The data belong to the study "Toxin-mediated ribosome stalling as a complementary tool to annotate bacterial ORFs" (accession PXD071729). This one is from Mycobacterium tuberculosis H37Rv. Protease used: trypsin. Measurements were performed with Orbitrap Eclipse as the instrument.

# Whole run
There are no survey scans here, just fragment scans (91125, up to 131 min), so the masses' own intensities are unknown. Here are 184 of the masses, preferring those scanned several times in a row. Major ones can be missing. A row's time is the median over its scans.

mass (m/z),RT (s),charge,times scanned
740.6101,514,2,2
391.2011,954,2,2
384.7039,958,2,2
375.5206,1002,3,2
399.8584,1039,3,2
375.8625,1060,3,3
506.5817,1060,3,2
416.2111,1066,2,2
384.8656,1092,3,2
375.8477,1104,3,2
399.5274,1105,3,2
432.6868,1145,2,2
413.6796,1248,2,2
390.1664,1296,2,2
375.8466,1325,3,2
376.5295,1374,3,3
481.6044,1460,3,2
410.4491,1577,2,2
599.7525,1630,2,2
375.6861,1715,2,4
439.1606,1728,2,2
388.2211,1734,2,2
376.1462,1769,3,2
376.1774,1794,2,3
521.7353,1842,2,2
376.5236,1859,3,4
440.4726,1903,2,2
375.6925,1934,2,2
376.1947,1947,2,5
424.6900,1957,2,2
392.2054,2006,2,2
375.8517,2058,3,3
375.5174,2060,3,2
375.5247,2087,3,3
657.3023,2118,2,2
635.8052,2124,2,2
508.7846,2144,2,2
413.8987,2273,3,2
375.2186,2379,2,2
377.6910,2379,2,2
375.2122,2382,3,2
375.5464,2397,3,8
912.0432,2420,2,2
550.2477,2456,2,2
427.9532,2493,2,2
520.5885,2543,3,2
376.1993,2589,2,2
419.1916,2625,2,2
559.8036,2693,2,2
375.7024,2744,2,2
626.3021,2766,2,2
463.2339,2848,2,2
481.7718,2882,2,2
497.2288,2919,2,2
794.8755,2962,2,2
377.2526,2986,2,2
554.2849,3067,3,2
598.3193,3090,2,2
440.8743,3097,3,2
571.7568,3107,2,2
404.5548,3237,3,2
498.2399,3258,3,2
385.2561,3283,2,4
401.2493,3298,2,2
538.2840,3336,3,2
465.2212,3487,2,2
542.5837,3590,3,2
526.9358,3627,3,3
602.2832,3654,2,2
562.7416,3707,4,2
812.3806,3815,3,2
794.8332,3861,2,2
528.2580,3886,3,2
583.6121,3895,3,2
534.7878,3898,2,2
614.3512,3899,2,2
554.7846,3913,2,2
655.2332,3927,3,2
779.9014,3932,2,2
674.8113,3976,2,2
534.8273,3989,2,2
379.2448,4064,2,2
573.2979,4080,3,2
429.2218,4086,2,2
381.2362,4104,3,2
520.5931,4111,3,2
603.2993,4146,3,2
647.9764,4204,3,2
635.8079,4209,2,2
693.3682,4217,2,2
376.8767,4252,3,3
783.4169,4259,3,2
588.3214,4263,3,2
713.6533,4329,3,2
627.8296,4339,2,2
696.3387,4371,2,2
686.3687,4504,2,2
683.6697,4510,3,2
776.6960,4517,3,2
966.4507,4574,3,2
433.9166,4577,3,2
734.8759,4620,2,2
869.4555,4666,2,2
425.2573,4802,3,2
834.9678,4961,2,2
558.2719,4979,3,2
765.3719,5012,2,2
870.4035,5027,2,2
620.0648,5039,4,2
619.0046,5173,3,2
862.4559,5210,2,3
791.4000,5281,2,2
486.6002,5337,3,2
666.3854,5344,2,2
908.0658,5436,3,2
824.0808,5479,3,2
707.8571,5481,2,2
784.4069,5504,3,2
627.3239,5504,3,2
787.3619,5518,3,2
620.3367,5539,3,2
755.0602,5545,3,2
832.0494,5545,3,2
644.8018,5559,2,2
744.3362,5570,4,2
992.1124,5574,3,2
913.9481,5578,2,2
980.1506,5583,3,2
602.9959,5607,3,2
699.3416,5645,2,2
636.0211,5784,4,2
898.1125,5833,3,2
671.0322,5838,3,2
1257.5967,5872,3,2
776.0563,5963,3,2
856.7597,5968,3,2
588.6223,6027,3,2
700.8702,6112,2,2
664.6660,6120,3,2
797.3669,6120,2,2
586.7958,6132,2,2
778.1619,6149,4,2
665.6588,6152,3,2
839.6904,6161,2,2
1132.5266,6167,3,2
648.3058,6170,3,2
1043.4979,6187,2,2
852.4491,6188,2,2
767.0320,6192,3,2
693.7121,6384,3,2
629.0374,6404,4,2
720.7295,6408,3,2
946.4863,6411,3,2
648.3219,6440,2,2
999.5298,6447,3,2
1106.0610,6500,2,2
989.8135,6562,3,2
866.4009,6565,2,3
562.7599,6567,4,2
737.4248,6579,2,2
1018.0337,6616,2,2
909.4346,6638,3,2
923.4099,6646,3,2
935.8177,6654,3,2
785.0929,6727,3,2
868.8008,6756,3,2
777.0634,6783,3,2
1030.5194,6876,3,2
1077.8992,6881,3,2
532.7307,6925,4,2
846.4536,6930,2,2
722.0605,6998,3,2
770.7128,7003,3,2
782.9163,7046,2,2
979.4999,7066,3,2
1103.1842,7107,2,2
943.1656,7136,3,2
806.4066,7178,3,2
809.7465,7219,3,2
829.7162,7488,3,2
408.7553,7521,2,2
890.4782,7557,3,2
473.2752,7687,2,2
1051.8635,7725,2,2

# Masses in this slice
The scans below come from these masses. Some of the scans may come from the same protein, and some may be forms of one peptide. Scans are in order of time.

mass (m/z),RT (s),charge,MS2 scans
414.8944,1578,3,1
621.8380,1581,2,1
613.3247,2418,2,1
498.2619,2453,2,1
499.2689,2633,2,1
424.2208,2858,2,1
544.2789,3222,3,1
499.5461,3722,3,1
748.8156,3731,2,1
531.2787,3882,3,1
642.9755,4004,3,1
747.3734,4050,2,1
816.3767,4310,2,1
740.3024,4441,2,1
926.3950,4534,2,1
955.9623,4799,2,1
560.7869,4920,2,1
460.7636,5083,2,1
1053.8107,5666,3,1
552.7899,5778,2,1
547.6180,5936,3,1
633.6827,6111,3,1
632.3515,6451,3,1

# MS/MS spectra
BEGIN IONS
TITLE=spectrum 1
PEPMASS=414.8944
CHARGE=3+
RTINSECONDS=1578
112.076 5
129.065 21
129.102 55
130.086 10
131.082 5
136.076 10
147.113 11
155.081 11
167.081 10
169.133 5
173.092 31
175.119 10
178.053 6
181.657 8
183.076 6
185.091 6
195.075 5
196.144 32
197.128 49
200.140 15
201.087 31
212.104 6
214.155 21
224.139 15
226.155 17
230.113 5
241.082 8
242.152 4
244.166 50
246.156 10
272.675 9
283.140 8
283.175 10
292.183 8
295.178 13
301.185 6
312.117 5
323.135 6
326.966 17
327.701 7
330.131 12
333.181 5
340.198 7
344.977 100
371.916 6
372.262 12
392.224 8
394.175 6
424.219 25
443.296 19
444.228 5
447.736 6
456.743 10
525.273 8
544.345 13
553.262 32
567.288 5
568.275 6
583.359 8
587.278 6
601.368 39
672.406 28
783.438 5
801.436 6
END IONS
Explained peaks: 147.113 = y1; 244.166 = y2; 372.262 = y3; 443.296 = y4; 544.345 = y5; 272.675 = y5^2; 601.368 = y6; 301.185 = y6^2; 672.406 = y7; 801.436 = y8; 242.152 = b2; 129.102 = y1-H2O; 130.086 = y1-NH3; 226.155 = y2-H2O; 583.359 = y6-H2O; 292.183 = y6-H2O^2; 327.701 = y7-H2O^2; 783.438 = y8-H2O; 392.224 = y8-H2O^2; 456.743 = y9-H2O^2; 224.139 = b2-H2O; 295.178 = b3-H2O; 424.219 = b4-H2O; 553.262 = b5-H2O; 214.155 = a2; 212.104 = internal-AGT-H2O; 230.113 = internal-AGT; 312.117 = internal-AEE-H2O; 330.131 = internal-AEE
Leading candidate: QIAEEAGTAKPK, 99%

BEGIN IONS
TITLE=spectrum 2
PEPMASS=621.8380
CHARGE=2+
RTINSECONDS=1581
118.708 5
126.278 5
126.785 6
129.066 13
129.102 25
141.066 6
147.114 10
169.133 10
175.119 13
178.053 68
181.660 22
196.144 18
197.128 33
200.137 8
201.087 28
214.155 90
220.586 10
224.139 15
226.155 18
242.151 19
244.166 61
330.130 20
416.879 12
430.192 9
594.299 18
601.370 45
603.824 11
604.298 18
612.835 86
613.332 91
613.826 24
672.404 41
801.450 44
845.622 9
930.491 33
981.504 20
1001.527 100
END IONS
Same neutral mass as scan 1, in a different charge state and at about the same time. Recurring here: that scan's b2, y1, y2, y6, y7 and y8.
Explained peaks: 147.114 = y1; 244.166 = y2; 601.370 = y6; 672.404 = y7; 801.450 = y8; 930.491 = y9; 1001.527 = y10; 242.151 = b2; 129.102 = y1-H2O; 226.155 = y2-H2O; 224.139 = b2-H2O; 981.504 = b10-H2O; 214.155 = a2; 612.835 = precursor-H2O^2; 613.332 = precursor-NH3^2; 129.066 = internal-AG; 201.087 = internal-AE; 330.130 = internal-AEE
Leading candidate: QIAEEAGTAKPK, 99%

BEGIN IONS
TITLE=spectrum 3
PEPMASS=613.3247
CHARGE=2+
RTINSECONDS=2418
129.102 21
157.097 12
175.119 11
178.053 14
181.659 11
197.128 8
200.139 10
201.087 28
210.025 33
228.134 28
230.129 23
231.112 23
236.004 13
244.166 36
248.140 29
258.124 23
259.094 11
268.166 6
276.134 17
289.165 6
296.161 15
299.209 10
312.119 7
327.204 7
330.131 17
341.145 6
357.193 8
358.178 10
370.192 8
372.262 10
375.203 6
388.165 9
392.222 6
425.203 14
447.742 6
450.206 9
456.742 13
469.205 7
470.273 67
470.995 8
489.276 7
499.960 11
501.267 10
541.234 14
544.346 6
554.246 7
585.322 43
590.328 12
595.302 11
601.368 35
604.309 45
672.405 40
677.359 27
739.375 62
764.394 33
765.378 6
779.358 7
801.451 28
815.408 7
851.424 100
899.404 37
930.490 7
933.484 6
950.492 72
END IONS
Relative to scan 1, the neutral mass is about 17.03 Da lighter. Recurring here: that scan's y2, y3, y5, y6, y7 and y8.
Explained peaks: 244.166 = y2; 372.262 = y3; 544.346 = y5; 601.368 = y6; 672.405 = y7; 801.451 = y8; 930.490 = y9; 501.267 = y10^2; 296.161 = b3; 425.203 = b4; 554.246 = b5; 129.102 = y1-H2O; 392.222 = y8-H2O^2; 456.742 = y9-H2O^2; 197.128 = a2; 268.166 = a3; 312.119 = internal-AEE-H2O; 330.131 = internal-AEE
Leading candidate: (-17.03)-QIAEEAGTAKPK, 99%
Further peaks fit a co-eluting peptide: VGAVC(+57.02)PGDPTPR, 2+, precursor 613.30. Ions: 157.097 = b2; 175.119 = y1; 228.134 = b3; 327.204 = b4; 470.273 = y4; 739.375 = y7; 899.404 = y8

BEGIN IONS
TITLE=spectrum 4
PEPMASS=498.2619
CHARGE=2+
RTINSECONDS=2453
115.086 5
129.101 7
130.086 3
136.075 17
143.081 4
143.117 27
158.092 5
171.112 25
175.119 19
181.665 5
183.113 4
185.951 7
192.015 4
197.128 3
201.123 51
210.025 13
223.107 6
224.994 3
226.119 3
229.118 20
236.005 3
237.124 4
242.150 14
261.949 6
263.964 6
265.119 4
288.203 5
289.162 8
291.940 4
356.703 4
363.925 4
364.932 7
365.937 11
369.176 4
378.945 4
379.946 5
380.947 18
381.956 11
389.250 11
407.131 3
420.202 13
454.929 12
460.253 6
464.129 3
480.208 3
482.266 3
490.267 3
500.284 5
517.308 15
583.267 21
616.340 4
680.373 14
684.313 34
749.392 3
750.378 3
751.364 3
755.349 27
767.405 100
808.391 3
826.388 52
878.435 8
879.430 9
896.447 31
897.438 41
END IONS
Explained peaks: 175.119 = y1; 288.203 = y2; 389.250 = y3; 517.308 = y4; 680.373 = y5; 767.405 = y6; 896.447 = y7; 229.118 = b2; 158.092 = y1-NH3; 500.284 = y4-NH3; 749.392 = y6-H2O; 750.378 = y6-NH3; 878.435 = y7-H2O; 201.123 = a2; 480.208 = internal-SYQT; 136.075 = imm. Y
Leading candidate: VESYQTLR, 99%

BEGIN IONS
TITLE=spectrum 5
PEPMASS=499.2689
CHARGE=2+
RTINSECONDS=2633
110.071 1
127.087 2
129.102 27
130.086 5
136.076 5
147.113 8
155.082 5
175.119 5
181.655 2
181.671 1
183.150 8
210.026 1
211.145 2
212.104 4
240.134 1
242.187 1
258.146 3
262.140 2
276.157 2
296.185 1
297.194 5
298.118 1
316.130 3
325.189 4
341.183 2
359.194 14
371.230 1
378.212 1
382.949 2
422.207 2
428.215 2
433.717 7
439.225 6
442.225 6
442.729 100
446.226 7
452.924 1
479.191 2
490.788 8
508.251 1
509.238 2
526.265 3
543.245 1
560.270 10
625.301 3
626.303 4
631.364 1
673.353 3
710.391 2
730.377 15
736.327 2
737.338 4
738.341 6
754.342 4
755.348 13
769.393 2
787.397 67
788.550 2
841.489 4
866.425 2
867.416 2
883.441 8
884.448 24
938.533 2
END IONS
Explained peaks: 147.113 = y1; 262.140 = y2; 359.194 = y3; 446.226 = y4; 560.270 = y5; 673.353 = y6; 730.377 = y7; 787.397 = y8; 884.448 = y9; 442.729 = y9^2; 211.145 = b2; 325.189 = b4; 129.102 = y1-H2O; 130.086 = y1-NH3; 341.183 = y3-H2O; 428.215 = y4-H2O; 543.245 = y5-NH3; 769.393 = y8-H2O; 867.416 = y9-NH3; 183.150 = a2; 297.194 = a4; 127.087 = internal-PG-CO; 155.082 = internal-PG; 212.104 = internal-PGG; 526.265 = internal-PGGINS
Leading candidate: LPGGINSPDK, 99%

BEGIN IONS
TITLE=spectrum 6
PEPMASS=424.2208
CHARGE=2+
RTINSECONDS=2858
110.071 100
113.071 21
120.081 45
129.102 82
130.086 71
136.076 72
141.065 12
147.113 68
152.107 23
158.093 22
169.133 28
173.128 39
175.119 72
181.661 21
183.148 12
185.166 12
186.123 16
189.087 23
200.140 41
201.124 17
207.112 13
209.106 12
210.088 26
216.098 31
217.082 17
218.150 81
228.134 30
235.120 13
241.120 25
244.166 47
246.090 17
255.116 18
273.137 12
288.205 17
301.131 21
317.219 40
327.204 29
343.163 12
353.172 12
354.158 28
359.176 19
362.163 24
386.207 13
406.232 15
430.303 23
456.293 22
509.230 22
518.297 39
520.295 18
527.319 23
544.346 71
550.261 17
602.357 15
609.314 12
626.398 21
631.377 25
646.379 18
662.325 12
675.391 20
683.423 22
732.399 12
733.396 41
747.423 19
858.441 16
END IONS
Explained peaks: 147.113 = y1; 218.150 = y2; 317.219 = y3; 430.303 = y4; 544.346 = y5; 675.391 = y6; 732.399 = y7; 129.102 = y1-H2O; 130.086 = y1-NH3; 200.140 = y2-H2O; 201.124 = y2-NH3; 527.319 = y5-NH3; 327.204 = internal-NLV; 359.176 = internal-MNL
Leading candidate: DGMNLVAK, 99%

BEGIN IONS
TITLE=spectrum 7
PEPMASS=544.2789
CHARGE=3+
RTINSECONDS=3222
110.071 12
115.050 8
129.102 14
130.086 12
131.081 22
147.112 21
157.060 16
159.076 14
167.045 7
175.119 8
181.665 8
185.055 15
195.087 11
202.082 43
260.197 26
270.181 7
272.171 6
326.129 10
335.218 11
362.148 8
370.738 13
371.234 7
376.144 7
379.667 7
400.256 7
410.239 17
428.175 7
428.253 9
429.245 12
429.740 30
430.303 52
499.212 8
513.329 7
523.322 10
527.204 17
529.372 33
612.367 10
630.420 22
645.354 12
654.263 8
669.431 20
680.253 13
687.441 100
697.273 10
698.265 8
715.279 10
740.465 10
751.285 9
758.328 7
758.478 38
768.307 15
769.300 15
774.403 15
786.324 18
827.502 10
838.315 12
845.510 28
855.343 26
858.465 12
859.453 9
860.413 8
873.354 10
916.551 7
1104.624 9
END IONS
Explained peaks: 147.112 = y1; 260.197 = y2; 430.303 = y4; 529.372 = y5; 630.420 = y6; 687.441 = y7; 758.478 = y8; 845.510 = y9; 916.551 = y10; 1104.624 = y12; 202.082 = b2; 527.204 = b5; 715.279 = b7; 786.324 = b8; 873.354 = b9; 129.102 = y1-H2O; 130.086 = y1-NH3; 669.431 = y7-H2O; 335.218 = y7-H2O^2; 740.465 = y8-H2O; 370.738 = y8-H2O^2; 371.234 = y8-NH3^2; 827.502 = y9-H2O; 185.055 = b2-NH3; 697.273 = b7-H2O; 698.265 = b7-NH3; 768.307 = b8-H2O; 769.300 = b8-NH3; 855.343 = b9-H2O; 428.175 = b9-H2O^2; 499.212 = a5; 758.328 = a8; 131.081 = internal-AS-CO; 159.076 = internal-AS; 195.087 = internal-GH; 270.181 = internal-VGL; 326.129 = internal-MGH; 110.071 = imm. H
Leading candidate: SNMGHSTASAGTVGLIK, 99%

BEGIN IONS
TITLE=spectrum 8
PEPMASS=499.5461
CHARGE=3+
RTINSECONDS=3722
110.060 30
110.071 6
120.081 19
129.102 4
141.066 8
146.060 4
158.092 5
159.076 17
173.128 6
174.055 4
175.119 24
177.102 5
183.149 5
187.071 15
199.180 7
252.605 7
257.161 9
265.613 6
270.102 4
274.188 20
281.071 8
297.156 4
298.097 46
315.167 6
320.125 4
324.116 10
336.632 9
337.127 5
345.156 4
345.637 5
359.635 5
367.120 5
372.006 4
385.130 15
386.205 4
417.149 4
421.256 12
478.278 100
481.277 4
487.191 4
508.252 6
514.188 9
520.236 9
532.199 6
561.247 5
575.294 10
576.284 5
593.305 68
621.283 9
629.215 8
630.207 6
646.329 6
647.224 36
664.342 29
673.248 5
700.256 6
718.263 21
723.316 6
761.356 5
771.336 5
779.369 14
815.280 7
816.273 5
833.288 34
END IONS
Explained peaks: 175.119 = y1; 274.188 = y2; 421.256 = y3; 478.278 = y4; 593.305 = y5; 297.156 = y5^2; 664.342 = y6; 779.369 = y7; 298.097 = b2; 385.130 = b3; 532.199 = b4; 647.224 = b5; 324.116 = b5^2; 718.263 = b6; 359.635 = b6^2; 833.288 = b7; 417.149 = b7^2; 158.092 = y1-NH3; 257.161 = y2-NH3; 575.294 = y5-H2O; 576.284 = y5-NH3; 646.329 = y6-H2O; 761.356 = y7-H2O; 367.120 = b3-H2O; 514.188 = b4-H2O; 629.215 = b5-H2O; 700.256 = b6-H2O; 815.280 = b7-H2O; 270.102 = a2; 159.076 = internal-DA-CO; 187.071 = internal-DA; 320.125 = internal-DGF; 487.191 = internal-HSFD; 110.071 = imm. H; 120.081 = imm. F
Leading candidate: C(+57.02)HSFDADADGFVR, 99%

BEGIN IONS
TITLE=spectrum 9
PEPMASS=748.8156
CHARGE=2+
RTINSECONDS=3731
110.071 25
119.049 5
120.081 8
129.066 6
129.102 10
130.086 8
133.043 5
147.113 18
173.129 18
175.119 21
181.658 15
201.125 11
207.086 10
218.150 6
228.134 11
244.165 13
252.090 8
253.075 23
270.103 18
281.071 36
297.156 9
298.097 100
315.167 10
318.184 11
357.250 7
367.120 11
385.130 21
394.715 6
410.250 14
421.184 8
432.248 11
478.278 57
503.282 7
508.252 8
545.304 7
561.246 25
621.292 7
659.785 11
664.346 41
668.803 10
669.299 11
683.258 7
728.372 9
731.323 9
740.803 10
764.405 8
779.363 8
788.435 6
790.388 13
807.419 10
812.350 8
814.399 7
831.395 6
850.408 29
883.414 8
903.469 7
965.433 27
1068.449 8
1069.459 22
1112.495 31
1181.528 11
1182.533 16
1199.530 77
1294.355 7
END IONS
The same neutral mass as scan 8, at another charge and at about the same time. The peaks in common include scan 8's b2, b3, y1, y4, y6 and y7.
Explained peaks: 175.119 = y1; 478.278 = y4; 664.346 = y6; 779.363 = y7; 850.408 = y8; 965.433 = y9; 1112.495 = y10; 1199.530 = y11; 668.803 = y12^2; 298.097 = b2; 385.130 = b3; 1181.528 = y11-H2O; 659.785 = y12-H2O^2; 367.120 = b3-H2O; 133.043 = a1; 270.103 = a2; 110.071 = imm. H; 120.081 = imm. F; 669.299 = y12^2 iso1; 1182.533 = y11-H2O iso1
Leading candidate: C(+57.02)HSFDADADGFVR, 99%

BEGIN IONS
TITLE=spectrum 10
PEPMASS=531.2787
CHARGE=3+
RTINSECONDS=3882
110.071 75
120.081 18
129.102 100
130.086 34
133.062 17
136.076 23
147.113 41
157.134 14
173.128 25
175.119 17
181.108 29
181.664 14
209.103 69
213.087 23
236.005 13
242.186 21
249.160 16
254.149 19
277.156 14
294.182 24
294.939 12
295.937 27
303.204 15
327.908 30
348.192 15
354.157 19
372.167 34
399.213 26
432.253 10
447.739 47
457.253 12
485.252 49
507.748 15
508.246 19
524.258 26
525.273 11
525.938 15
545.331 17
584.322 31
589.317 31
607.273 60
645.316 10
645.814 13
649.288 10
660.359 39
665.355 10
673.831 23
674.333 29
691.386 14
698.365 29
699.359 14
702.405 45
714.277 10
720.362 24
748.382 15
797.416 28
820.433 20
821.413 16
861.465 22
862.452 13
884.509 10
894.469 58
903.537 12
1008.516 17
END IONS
Explained peaks: 147.113 = y1; 303.204 = y3; 545.331 = y5; 660.359 = y6; 797.416 = y7; 399.213 = y7^2; 894.469 = y8; 447.739 = y8^2; 1008.516 = y9; 209.103 = b2; 372.167 = b3; 485.252 = b4; 584.322 = b5; 698.365 = b6; 524.258 = b9^2; 645.316 = b11^2; 673.831 = b12^2; 129.102 = y1-H2O; 130.086 = y1-NH3; 354.157 = b3-H2O; 181.108 = a2; 525.273 = precursor-H2O^3; 249.160 = internal-YL-CO; 277.156 = internal-YL; 348.192 = internal-AYL; 110.071 = imm. H; 136.076 = imm. Y; 645.814 = b11^2 iso1; 674.333 = b12^2 iso1
Leading candidate: HAYLVNPHDLEGVK, 99%

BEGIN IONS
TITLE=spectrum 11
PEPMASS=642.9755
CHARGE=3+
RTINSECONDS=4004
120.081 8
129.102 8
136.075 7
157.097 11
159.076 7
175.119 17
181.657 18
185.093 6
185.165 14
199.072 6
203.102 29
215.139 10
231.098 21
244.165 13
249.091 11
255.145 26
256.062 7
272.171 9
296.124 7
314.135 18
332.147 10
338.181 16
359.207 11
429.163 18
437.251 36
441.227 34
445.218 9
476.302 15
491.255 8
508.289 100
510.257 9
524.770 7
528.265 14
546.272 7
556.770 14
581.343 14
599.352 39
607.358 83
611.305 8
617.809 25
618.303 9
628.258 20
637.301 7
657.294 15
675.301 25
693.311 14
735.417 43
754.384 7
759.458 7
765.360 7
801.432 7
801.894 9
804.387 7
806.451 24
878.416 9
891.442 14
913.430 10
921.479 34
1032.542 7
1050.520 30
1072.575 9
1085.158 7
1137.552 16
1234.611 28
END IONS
Explained peaks: 175.119 = y1; 338.181 = y2; 437.251 = y3; 508.289 = y4; 607.358 = y5; 735.417 = y6; 806.451 = y7; 921.479 = y8; 1050.520 = y9; 1137.552 = y10; 1234.611 = y11; 617.809 = y11^2; 913.430 = y16^2; 231.098 = b2; 332.147 = b3; 546.272 = b5; 693.311 = b6; 491.255 = y4-NH3; 314.135 = b3-H2O; 528.265 = b5-H2O; 675.301 = b6-H2O; 203.102 = a2; 637.301 = precursor-NH3^3; 157.097 = internal-PS-CO; 185.093 = internal-PS; 215.139 = internal-TL; 249.091 = internal-TM(+15.99); 429.163 = internal-PSED; 628.258 = internal-PSEDAQ; 136.075 = imm. Y
Leading candidate: TETLTM(+15.99)PSEDAQVAVYR, 99%

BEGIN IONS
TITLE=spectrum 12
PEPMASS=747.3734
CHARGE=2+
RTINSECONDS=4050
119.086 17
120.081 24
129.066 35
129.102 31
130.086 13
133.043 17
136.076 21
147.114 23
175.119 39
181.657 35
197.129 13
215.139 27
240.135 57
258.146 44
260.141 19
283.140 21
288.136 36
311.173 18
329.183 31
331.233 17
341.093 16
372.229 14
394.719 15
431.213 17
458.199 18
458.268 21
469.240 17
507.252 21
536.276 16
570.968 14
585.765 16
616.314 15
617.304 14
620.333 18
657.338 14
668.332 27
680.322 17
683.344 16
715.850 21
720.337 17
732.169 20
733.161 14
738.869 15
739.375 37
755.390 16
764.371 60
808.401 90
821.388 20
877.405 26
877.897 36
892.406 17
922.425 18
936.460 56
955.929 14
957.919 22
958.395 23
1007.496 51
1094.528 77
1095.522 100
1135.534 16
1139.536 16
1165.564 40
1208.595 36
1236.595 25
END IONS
Explained peaks: 175.119 = y1; 507.252 = y5; 620.333 = y6; 808.401 = y8; 936.460 = y9; 1007.496 = y10; 1094.528 = y11; 1165.564 = y12; 1236.595 = y13; 668.332 = y14^2; 258.146 = b3; 329.183 = b4; 240.135 = b3-H2O; 311.173 = b4-H2O; 469.240 = b6-H2O; 1095.522 = y11 iso1
Leading candidate: ASVAASAQGMLSSTGR, 99%

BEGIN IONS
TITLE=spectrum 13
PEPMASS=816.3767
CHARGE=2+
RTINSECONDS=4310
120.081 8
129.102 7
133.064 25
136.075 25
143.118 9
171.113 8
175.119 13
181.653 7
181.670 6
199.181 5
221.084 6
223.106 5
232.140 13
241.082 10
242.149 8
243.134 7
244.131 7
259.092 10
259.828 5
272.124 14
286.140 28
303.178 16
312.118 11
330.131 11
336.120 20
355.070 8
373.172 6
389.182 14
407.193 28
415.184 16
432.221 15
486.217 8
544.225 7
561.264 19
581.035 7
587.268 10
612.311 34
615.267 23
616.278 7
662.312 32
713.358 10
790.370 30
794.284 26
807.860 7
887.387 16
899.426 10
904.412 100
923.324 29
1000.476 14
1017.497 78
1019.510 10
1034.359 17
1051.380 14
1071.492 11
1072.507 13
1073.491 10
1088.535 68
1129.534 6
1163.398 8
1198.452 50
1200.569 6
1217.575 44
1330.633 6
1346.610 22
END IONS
Explained peaks: 175.119 = y1; 232.140 = y2; 303.178 = y3; 432.221 = y4; 561.264 = y5; 662.312 = y6; 790.370 = y7; 904.412 = y8; 1017.497 = y9; 1088.535 = y10; 1217.575 = y11; 1346.610 = y12; 286.140 = b3; 415.184 = b4; 544.225 = b5; 615.267 = b6; 1071.492 = b10; 887.387 = y8-NH3; 1000.476 = y9-NH3; 587.268 = a6; 807.860 = precursor-NH3^2; 143.118 = internal-GI-CO; 171.113 = internal-GI; 241.082 = internal-EE-H2O; 243.134 = internal-IE; 259.092 = internal-EE; 312.118 = internal-EEA-H2O; 330.131 = internal-EEA
Leading candidate: DGIEEALNQTEEAGR, 99%

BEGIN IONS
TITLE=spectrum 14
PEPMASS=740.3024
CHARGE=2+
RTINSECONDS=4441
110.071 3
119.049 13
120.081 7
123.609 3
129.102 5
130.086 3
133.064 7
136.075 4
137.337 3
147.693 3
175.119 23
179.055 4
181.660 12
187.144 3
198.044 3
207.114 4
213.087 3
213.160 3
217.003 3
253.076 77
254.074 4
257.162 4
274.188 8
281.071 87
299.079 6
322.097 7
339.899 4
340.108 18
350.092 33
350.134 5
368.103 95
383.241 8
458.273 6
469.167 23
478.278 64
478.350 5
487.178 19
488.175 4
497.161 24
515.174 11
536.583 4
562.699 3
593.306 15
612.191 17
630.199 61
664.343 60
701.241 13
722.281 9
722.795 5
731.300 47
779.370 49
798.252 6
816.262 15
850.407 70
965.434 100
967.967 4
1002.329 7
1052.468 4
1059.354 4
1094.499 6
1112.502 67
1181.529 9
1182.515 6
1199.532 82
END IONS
Against scan 8, this peptide measures about 17.03 Da lighter. Recurring here: that scan's y1, y2, y4, y5, y6 and y7. Moved by the same mass: scan 8's b2 to 281.071, b3 to 368.103, b4 to 515.174, b5 to 630.199, b6 to 701.241.
Explained peaks: 175.119 = y1; 274.188 = y2; 478.278 = y4; 593.306 = y5; 664.343 = y6; 779.370 = y7; 850.407 = y8; 965.434 = y9; 1112.502 = y10; 1199.532 = y11; 281.071 = b2; 368.103 = b3; 515.174 = b4; 630.199 = b5; 701.241 = b6; 816.262 = b7; 1002.329 = b9; 1059.354 = b10; 257.162 = y2-NH3; 1094.499 = y10-H2O; 1181.529 = y11-H2O; 1182.515 = y11-NH3; 350.092 = b3-H2O; 497.161 = b4-H2O; 612.191 = b5-H2O; 798.252 = b7-H2O; 253.076 = a2; 340.108 = a3; 487.178 = a4; 731.300 = precursor-H2O^2; 350.134 = internal-SFD; 110.071 = imm. H; 120.081 = imm. F
Leading candidate: C(+39.99)HSFDADADGFVR, 75%; else something unlisted, 25%

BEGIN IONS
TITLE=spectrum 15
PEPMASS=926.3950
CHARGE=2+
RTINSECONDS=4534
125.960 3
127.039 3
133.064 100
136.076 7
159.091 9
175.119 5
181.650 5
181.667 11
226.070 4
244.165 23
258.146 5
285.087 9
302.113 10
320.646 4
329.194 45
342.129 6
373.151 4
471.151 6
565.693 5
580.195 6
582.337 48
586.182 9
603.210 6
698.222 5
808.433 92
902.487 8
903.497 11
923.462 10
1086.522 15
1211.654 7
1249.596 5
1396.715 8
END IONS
Explained peaks: 175.119 = y1; 329.194 = y3; 582.337 = y6; 808.433 = y8; 923.462 = y9; 1086.522 = y10; 1249.596 = y11; 302.113 = b2; 373.151 = b3; 603.210 = b5; 342.129 = internal-DPE; 136.076 = imm. Y; 159.091 = imm. W
Leading candidate: WDADDYYDPEPGVPGR, 99%

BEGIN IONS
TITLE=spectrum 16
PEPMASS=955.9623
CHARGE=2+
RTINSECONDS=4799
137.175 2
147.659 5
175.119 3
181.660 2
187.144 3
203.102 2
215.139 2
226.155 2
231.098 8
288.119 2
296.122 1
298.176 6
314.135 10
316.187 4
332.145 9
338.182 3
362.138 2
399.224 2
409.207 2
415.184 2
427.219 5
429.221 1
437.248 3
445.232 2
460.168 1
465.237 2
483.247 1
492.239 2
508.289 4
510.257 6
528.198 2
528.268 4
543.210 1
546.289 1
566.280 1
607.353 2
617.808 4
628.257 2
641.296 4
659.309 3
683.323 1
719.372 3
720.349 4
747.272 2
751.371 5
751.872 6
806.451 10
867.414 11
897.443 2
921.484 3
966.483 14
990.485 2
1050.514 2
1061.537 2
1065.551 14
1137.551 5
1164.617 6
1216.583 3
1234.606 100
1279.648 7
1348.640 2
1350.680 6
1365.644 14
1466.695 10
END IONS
Against scan 11, this peptide measures about 15.99 Da lighter. Recurring here: that scan's y4, y5, y7, y8, y9, y10, y11 and y11^2.
Explained peaks: 175.119 = y1; 338.182 = y2; 437.248 = y3; 508.289 = y4; 607.353 = y5; 806.451 = y7; 921.484 = y8; 1050.514 = y9; 1137.551 = y10; 1234.606 = y11; 617.808 = y11^2; 1365.644 = y12; 683.323 = y12^2; 1466.695 = y13; 231.098 = b2; 332.145 = b3; 445.232 = b4; 1216.583 = y11-H2O; 314.135 = b3-H2O; 427.219 = b4-H2O; 528.268 = b5-H2O; 659.309 = b6-H2O; 203.102 = a2; 187.144 = internal-TL-CO; 215.139 = internal-TL; 298.176 = internal-TLT-H2O; 316.187 = internal-TLT; 628.257 = internal-PSEDAQ
Leading candidate: TETLTMPSEDAQVAVYR, 99%

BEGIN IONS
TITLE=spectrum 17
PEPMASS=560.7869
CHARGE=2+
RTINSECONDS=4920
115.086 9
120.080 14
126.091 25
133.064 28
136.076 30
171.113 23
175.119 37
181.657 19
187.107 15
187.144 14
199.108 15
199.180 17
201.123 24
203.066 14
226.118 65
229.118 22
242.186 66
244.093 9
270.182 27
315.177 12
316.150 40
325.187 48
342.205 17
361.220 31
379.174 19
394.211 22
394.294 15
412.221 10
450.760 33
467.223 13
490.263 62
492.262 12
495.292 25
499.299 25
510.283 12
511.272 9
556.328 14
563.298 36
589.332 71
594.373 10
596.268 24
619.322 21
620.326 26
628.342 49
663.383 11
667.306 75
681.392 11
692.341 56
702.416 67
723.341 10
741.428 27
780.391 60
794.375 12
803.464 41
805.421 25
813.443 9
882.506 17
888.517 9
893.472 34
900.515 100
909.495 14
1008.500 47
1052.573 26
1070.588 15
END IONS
Explained peaks: 175.119 = y1; 379.174 = y3; 492.262 = y4; 563.298 = y5; 692.341 = y6; 805.421 = y7; 203.066 = b2; 316.150 = b3; 315.177 = y3-CH4SO; 499.299 = y5-CH4SO; 628.342 = y6-CH4SO; 741.428 = y7-CH4SO; 394.211 = y7-H2O^2
Leading candidate: SDLLEAIGM(+15.99)R, 99%

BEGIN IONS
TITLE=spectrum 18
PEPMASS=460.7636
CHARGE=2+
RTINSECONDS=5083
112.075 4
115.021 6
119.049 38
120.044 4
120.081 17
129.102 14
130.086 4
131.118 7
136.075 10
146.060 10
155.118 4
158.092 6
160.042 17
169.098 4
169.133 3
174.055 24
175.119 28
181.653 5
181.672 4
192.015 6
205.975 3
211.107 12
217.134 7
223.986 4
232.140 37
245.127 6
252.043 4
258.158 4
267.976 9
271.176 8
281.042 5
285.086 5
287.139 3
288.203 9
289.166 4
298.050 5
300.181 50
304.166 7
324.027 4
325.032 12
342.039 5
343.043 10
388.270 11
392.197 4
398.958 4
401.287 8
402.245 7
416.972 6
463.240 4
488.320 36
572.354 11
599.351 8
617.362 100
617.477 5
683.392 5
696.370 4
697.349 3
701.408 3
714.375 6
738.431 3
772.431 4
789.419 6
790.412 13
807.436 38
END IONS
Explained peaks: 175.119 = y1; 288.203 = y2; 401.287 = y3; 488.320 = y4; 617.362 = y5; 807.436 = y6; 304.166 = b2; 158.092 = y1-NH3; 271.176 = y2-NH3; 599.351 = y5-H2O; 300.181 = y5-H2O^2; 789.419 = y6-H2O; 790.412 = y6-NH3
Leading candidate: LW(+3.99)ESLLR, 90%

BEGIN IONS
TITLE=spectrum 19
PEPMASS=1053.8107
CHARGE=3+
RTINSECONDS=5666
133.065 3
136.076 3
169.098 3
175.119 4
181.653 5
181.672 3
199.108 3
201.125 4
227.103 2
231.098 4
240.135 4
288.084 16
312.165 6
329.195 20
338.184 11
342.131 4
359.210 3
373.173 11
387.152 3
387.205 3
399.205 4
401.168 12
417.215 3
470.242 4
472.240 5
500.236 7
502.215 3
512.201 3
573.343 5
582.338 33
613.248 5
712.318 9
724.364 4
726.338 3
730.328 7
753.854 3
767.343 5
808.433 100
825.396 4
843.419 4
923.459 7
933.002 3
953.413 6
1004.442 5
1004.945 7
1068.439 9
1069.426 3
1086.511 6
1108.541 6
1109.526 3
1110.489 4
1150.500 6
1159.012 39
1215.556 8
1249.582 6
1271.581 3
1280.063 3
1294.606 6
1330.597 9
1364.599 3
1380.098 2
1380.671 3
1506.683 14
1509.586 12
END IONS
Against scan 15, the neutral mass is about 1307.63 Da heavier. Shared peaks include scan 15's y1, y3, y6, y8, y9, y10 and y11.
Explained peaks: 175.119 = y1; 329.195 = y3; 582.338 = y6; 808.433 = y8; 923.459 = y9; 1086.511 = y10; 1249.582 = y11; 1364.599 = y12; 1004.442 = y17^2; 1110.489 = y19^2; 1159.012 = y20^2; 1215.556 = y21^2; 1280.063 = y22^2; 1330.597 = y23^2; 288.084 = b3; 401.168 = b4; 500.236 = b5; 730.328 = b7; 843.419 = b8; 312.165 = y3-NH3; 1150.500 = y20-NH3^2; 712.318 = b7-H2O; 825.396 = b8-H2O; 373.173 = a4; 472.240 = a5; 199.108 = internal-PE-CO; 201.125 = internal-VT; 227.103 = internal-PE; 231.098 = internal-TE; 342.131 = internal-DPE; 767.343 = internal-PPDRWD; 136.076 = imm. Y; 1004.945 = y17^2 iso1
Leading candidate: GDDLVTEIPPDRWDADDYYDPEPGVPGR, 99%
Further peaks fit a co-eluting peptide: APAFTLPDADGNNVSLADYR, 2+, precursor 1054.01. Ions: 169.098 = b2; 240.135 = b3; 338.184 = y2; 387.205 = b4; 724.364 = y6; 1108.541 = y10; 1294.606 = y12; 1506.683 = y14

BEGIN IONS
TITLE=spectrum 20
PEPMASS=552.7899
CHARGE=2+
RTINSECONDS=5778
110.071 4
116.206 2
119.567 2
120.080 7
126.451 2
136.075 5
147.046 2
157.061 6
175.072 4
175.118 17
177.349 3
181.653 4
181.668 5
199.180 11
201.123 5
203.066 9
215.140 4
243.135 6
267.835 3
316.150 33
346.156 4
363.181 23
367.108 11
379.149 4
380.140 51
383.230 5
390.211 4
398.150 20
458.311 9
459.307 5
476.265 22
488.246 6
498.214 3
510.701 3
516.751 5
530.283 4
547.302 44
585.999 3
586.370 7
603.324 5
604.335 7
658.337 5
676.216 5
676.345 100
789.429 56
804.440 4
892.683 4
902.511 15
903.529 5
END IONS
Compared with scan 17, this peptide measures about 15.99 Da lighter. Shared peaks include that scan's b2, b3 and y1. Shifted by that mass: that scan's y3 to 363.181, y4 to 476.265, y5 to 547.302, y6 to 676.345, y7 to 789.429.
Explained peaks: 175.118 = y1; 363.181 = y3; 476.265 = y4; 547.302 = y5; 676.345 = y6; 789.429 = y7; 902.511 = y8; 203.066 = b2; 316.150 = b3; 346.156 = y3-NH3; 658.337 = y6-H2O; 175.072 = a2; 215.140 = internal-LE-CO; 243.135 = internal-LE
Leading candidate: SDLLEAIGMR, 99%

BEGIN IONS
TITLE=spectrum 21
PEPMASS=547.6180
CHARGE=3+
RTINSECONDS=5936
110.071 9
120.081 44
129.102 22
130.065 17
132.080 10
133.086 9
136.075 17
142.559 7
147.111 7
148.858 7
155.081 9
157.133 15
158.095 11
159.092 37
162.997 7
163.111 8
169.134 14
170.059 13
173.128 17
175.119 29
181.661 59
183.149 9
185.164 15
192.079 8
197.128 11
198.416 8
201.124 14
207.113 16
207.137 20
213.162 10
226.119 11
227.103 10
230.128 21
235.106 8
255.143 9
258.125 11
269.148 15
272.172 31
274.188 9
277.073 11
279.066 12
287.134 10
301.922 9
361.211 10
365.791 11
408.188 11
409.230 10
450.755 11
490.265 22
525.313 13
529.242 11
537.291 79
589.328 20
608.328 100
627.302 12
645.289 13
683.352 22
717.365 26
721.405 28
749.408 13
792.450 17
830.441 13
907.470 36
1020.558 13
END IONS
Explained peaks: 175.119 = y1; 272.172 = y2; 409.230 = y3; 537.291 = y5; 269.148 = y5^2; 608.328 = y6; 721.405 = y7; 361.211 = y7^2; 792.450 = y8; 907.470 = y9; 1020.558 = y10; 258.125 = b2; 158.095 = y1-NH3; 255.143 = y2-NH3; 683.352 = y13-NH3^2; 230.128 = a2; 207.113 = internal-SF-CO; 235.106 = internal-SF; 287.134 = internal-AQS; 110.071 = imm. H; 120.081 = imm. F; 159.092 = imm. W
Leading candidate: WAQSFLDALAGAHPR isolated at M+1, 99%

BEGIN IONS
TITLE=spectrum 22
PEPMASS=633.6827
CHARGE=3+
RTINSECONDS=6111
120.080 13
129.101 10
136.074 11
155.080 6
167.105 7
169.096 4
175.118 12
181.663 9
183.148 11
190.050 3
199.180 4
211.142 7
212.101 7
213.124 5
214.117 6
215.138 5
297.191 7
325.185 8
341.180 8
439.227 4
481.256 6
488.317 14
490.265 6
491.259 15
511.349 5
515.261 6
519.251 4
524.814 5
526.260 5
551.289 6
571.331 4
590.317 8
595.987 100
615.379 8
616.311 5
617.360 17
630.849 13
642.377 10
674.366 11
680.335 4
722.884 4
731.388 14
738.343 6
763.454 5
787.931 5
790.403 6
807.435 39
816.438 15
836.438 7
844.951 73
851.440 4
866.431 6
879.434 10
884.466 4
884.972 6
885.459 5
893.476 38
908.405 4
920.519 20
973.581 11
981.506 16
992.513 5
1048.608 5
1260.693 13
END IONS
Compared with scan 18, this peptide measures about 978.51 Da heavier. The peaks in common include that scan's y1, y4, y5 and y6.
Explained peaks: 175.118 = y1; 488.317 = y4; 617.360 = y5; 807.435 = y6; 920.519 = y7; 1048.608 = y8; 524.814 = y8^2; 1260.693 = y10; 630.849 = y10^2; 674.366 = y11^2; 731.388 = y12^2; 787.931 = y13^2; 816.438 = y14^2; 844.951 = y15^2; 893.476 = y16^2; 595.987 = y16^3; 211.142 = b2; 325.185 = b4; 490.265 = b10^2; 790.403 = y6-NH3; 722.884 = y12-NH3^2; 836.438 = y15-NH3^2; 884.466 = y16-H2O^2; 884.972 = y16-NH3^2; 481.256 = b10-H2O^2; 183.148 = a2; 297.191 = a4; 155.080 = internal-PG; 212.101 = internal-PGG; 341.180 = internal-PDK; 439.227 = internal-PGGIN; 526.260 = internal-PGGINS
Leading candidate: LPGGINSPDKLW(+3.99)ESLLR, 90%

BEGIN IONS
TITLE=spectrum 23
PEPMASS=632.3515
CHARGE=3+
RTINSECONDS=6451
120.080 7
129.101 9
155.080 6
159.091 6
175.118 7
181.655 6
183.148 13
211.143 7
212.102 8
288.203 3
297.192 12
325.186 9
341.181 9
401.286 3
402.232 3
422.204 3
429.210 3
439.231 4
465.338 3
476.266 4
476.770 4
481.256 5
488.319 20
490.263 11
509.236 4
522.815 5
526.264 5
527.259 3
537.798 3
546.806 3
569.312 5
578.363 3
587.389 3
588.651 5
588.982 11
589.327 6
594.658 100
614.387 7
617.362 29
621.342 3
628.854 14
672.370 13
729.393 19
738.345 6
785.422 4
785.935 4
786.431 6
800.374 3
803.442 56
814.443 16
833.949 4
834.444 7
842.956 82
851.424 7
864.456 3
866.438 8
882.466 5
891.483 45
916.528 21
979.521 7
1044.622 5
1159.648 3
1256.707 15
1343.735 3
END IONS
Against scan 22, the neutral mass is about 3.99 Da lighter. Recurring here: that scan's b2, b4, b10^2, y1, y4 and y5. Moved by the same mass, divided by the ion's charge: scan 22's y6 to 803.442, y7 to 916.528, y8 to 1044.622, y8^2 to 522.815, y10 to 1256.707.
Explained peaks: 175.118 = y1; 288.203 = y2; 401.286 = y3; 488.319 = y4; 617.362 = y5; 803.442 = y6; 916.528 = y7; 1044.622 = y8; 522.815 = y8^2; 1159.648 = y9; 1256.707 = y10; 628.854 = y10^2; 1343.735 = y11; 672.370 = y11^2; 729.393 = y12^2; 785.935 = y13^2; 814.443 = y14^2; 842.956 = y15^2; 891.483 = y16^2; 594.658 = y16^3; 211.143 = b2; 325.186 = b4; 851.424 = b9; 979.521 = b10; 490.263 = b10^2; 546.806 = b11^2; 833.949 = y15-H2O^2; 834.444 = y15-NH3^2; 621.342 = b7-H2O; 481.256 = b10-H2O^2; 537.798 = b11-H2O^2; 183.148 = a2; 297.192 = a4; 155.080 = internal-PG; 212.102 = internal-PGG; 341.181 = internal-PDK; 429.210 = internal-LWE; 439.231 = internal-PGGIN; 526.264 = internal-PGGINS; 159.091 = imm. W; 786.431 = y13^2 iso1
Leading candidate: LPGGINSPDKLWESLLR, 99%

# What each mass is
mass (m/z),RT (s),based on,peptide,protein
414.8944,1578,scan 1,QIAEEAGTAKPK,Probable transcriptional regulatory protein (Probably AsnC-family) (I6XG13)
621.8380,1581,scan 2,QIAEEAGTAKPK,Probable transcriptional regulatory protein (Probably AsnC-family) (I6XG13)
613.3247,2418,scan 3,(-17.03)-QIAEEAGTAKPK,Probable transcriptional regulatory protein (Probably AsnC-family) (I6XG13)
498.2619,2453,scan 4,VESYQTLR,otsA
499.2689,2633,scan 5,LPGGINSPDK,mas
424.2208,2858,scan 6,DGMNLVAK,otsA
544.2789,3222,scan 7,SNMGHSTASAGTVGLIK,mas
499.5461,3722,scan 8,C(+57.02)HSFDADADGFVR,mas
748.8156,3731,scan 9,C(+57.02)HSFDADADGFVR,mas
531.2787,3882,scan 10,HAYLVNPHDLEGVK,otsA
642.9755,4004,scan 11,TETLTM(+15.99)PSEDAQVAVYR,mas
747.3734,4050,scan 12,ASVAASAQGMLSSTGR,mas
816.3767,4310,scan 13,DGIEEALNQTEEAGR,otsA
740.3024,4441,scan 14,C(+39.99)HSFDADADGFVR (uncertain),"mas, if the peptide is right"
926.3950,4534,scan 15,WDADDYYDPEPGVPGR,mas
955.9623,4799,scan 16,TETLTMPSEDAQVAVYR,mas
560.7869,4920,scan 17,SDLLEAIGM(+15.99)R,Probable transcriptional regulatory protein (Probably AsnC-family) (I6XG13)
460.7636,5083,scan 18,LW(+3.99)ESLLR,mas
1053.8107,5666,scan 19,GDDLVTEIPPDRWDADDYYDPEPGVPGR,mas
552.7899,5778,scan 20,SDLLEAIGMR,Probable transcriptional regulatory protein (Probably AsnC-family) (I6XG13)
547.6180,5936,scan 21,WAQSFLDALAGAHPR isolated at M+1,otsA
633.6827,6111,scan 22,LPGGINSPDKLW(+3.99)ESLLR,mas
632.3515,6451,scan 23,LPGGINSPDKLWESLLR,mas

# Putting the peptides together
- Scans 1, 2, 3, 17 and 20: 2 peptides of Probable transcriptional regulatory protein (Probably AsnC-family) (Rv3050c, I6XG13). These scans cover residues 54-65 and 74-83 of its 246 residues.
- Scans 4, 6, 10, 13 and 21: 5 peptides of Trehalose-6-phosphate synthase (otsA, P9WN11). These scans cover residues 345-352, 403-410, 437-465 and 483-497 of its 500 residues.
- Scans 5, 7, 8, 9, 11, 12, 15, 16, 18, 19, 22 and 23: 9 peptides of Probable multifunctional mycocerosic acid synthase membrane-associated Mas (mas, I6Y231). These scans cover residues 17-61, 212-240, 277-293 and 344-360 of its 2111 residues. Scan 14 may belong here too.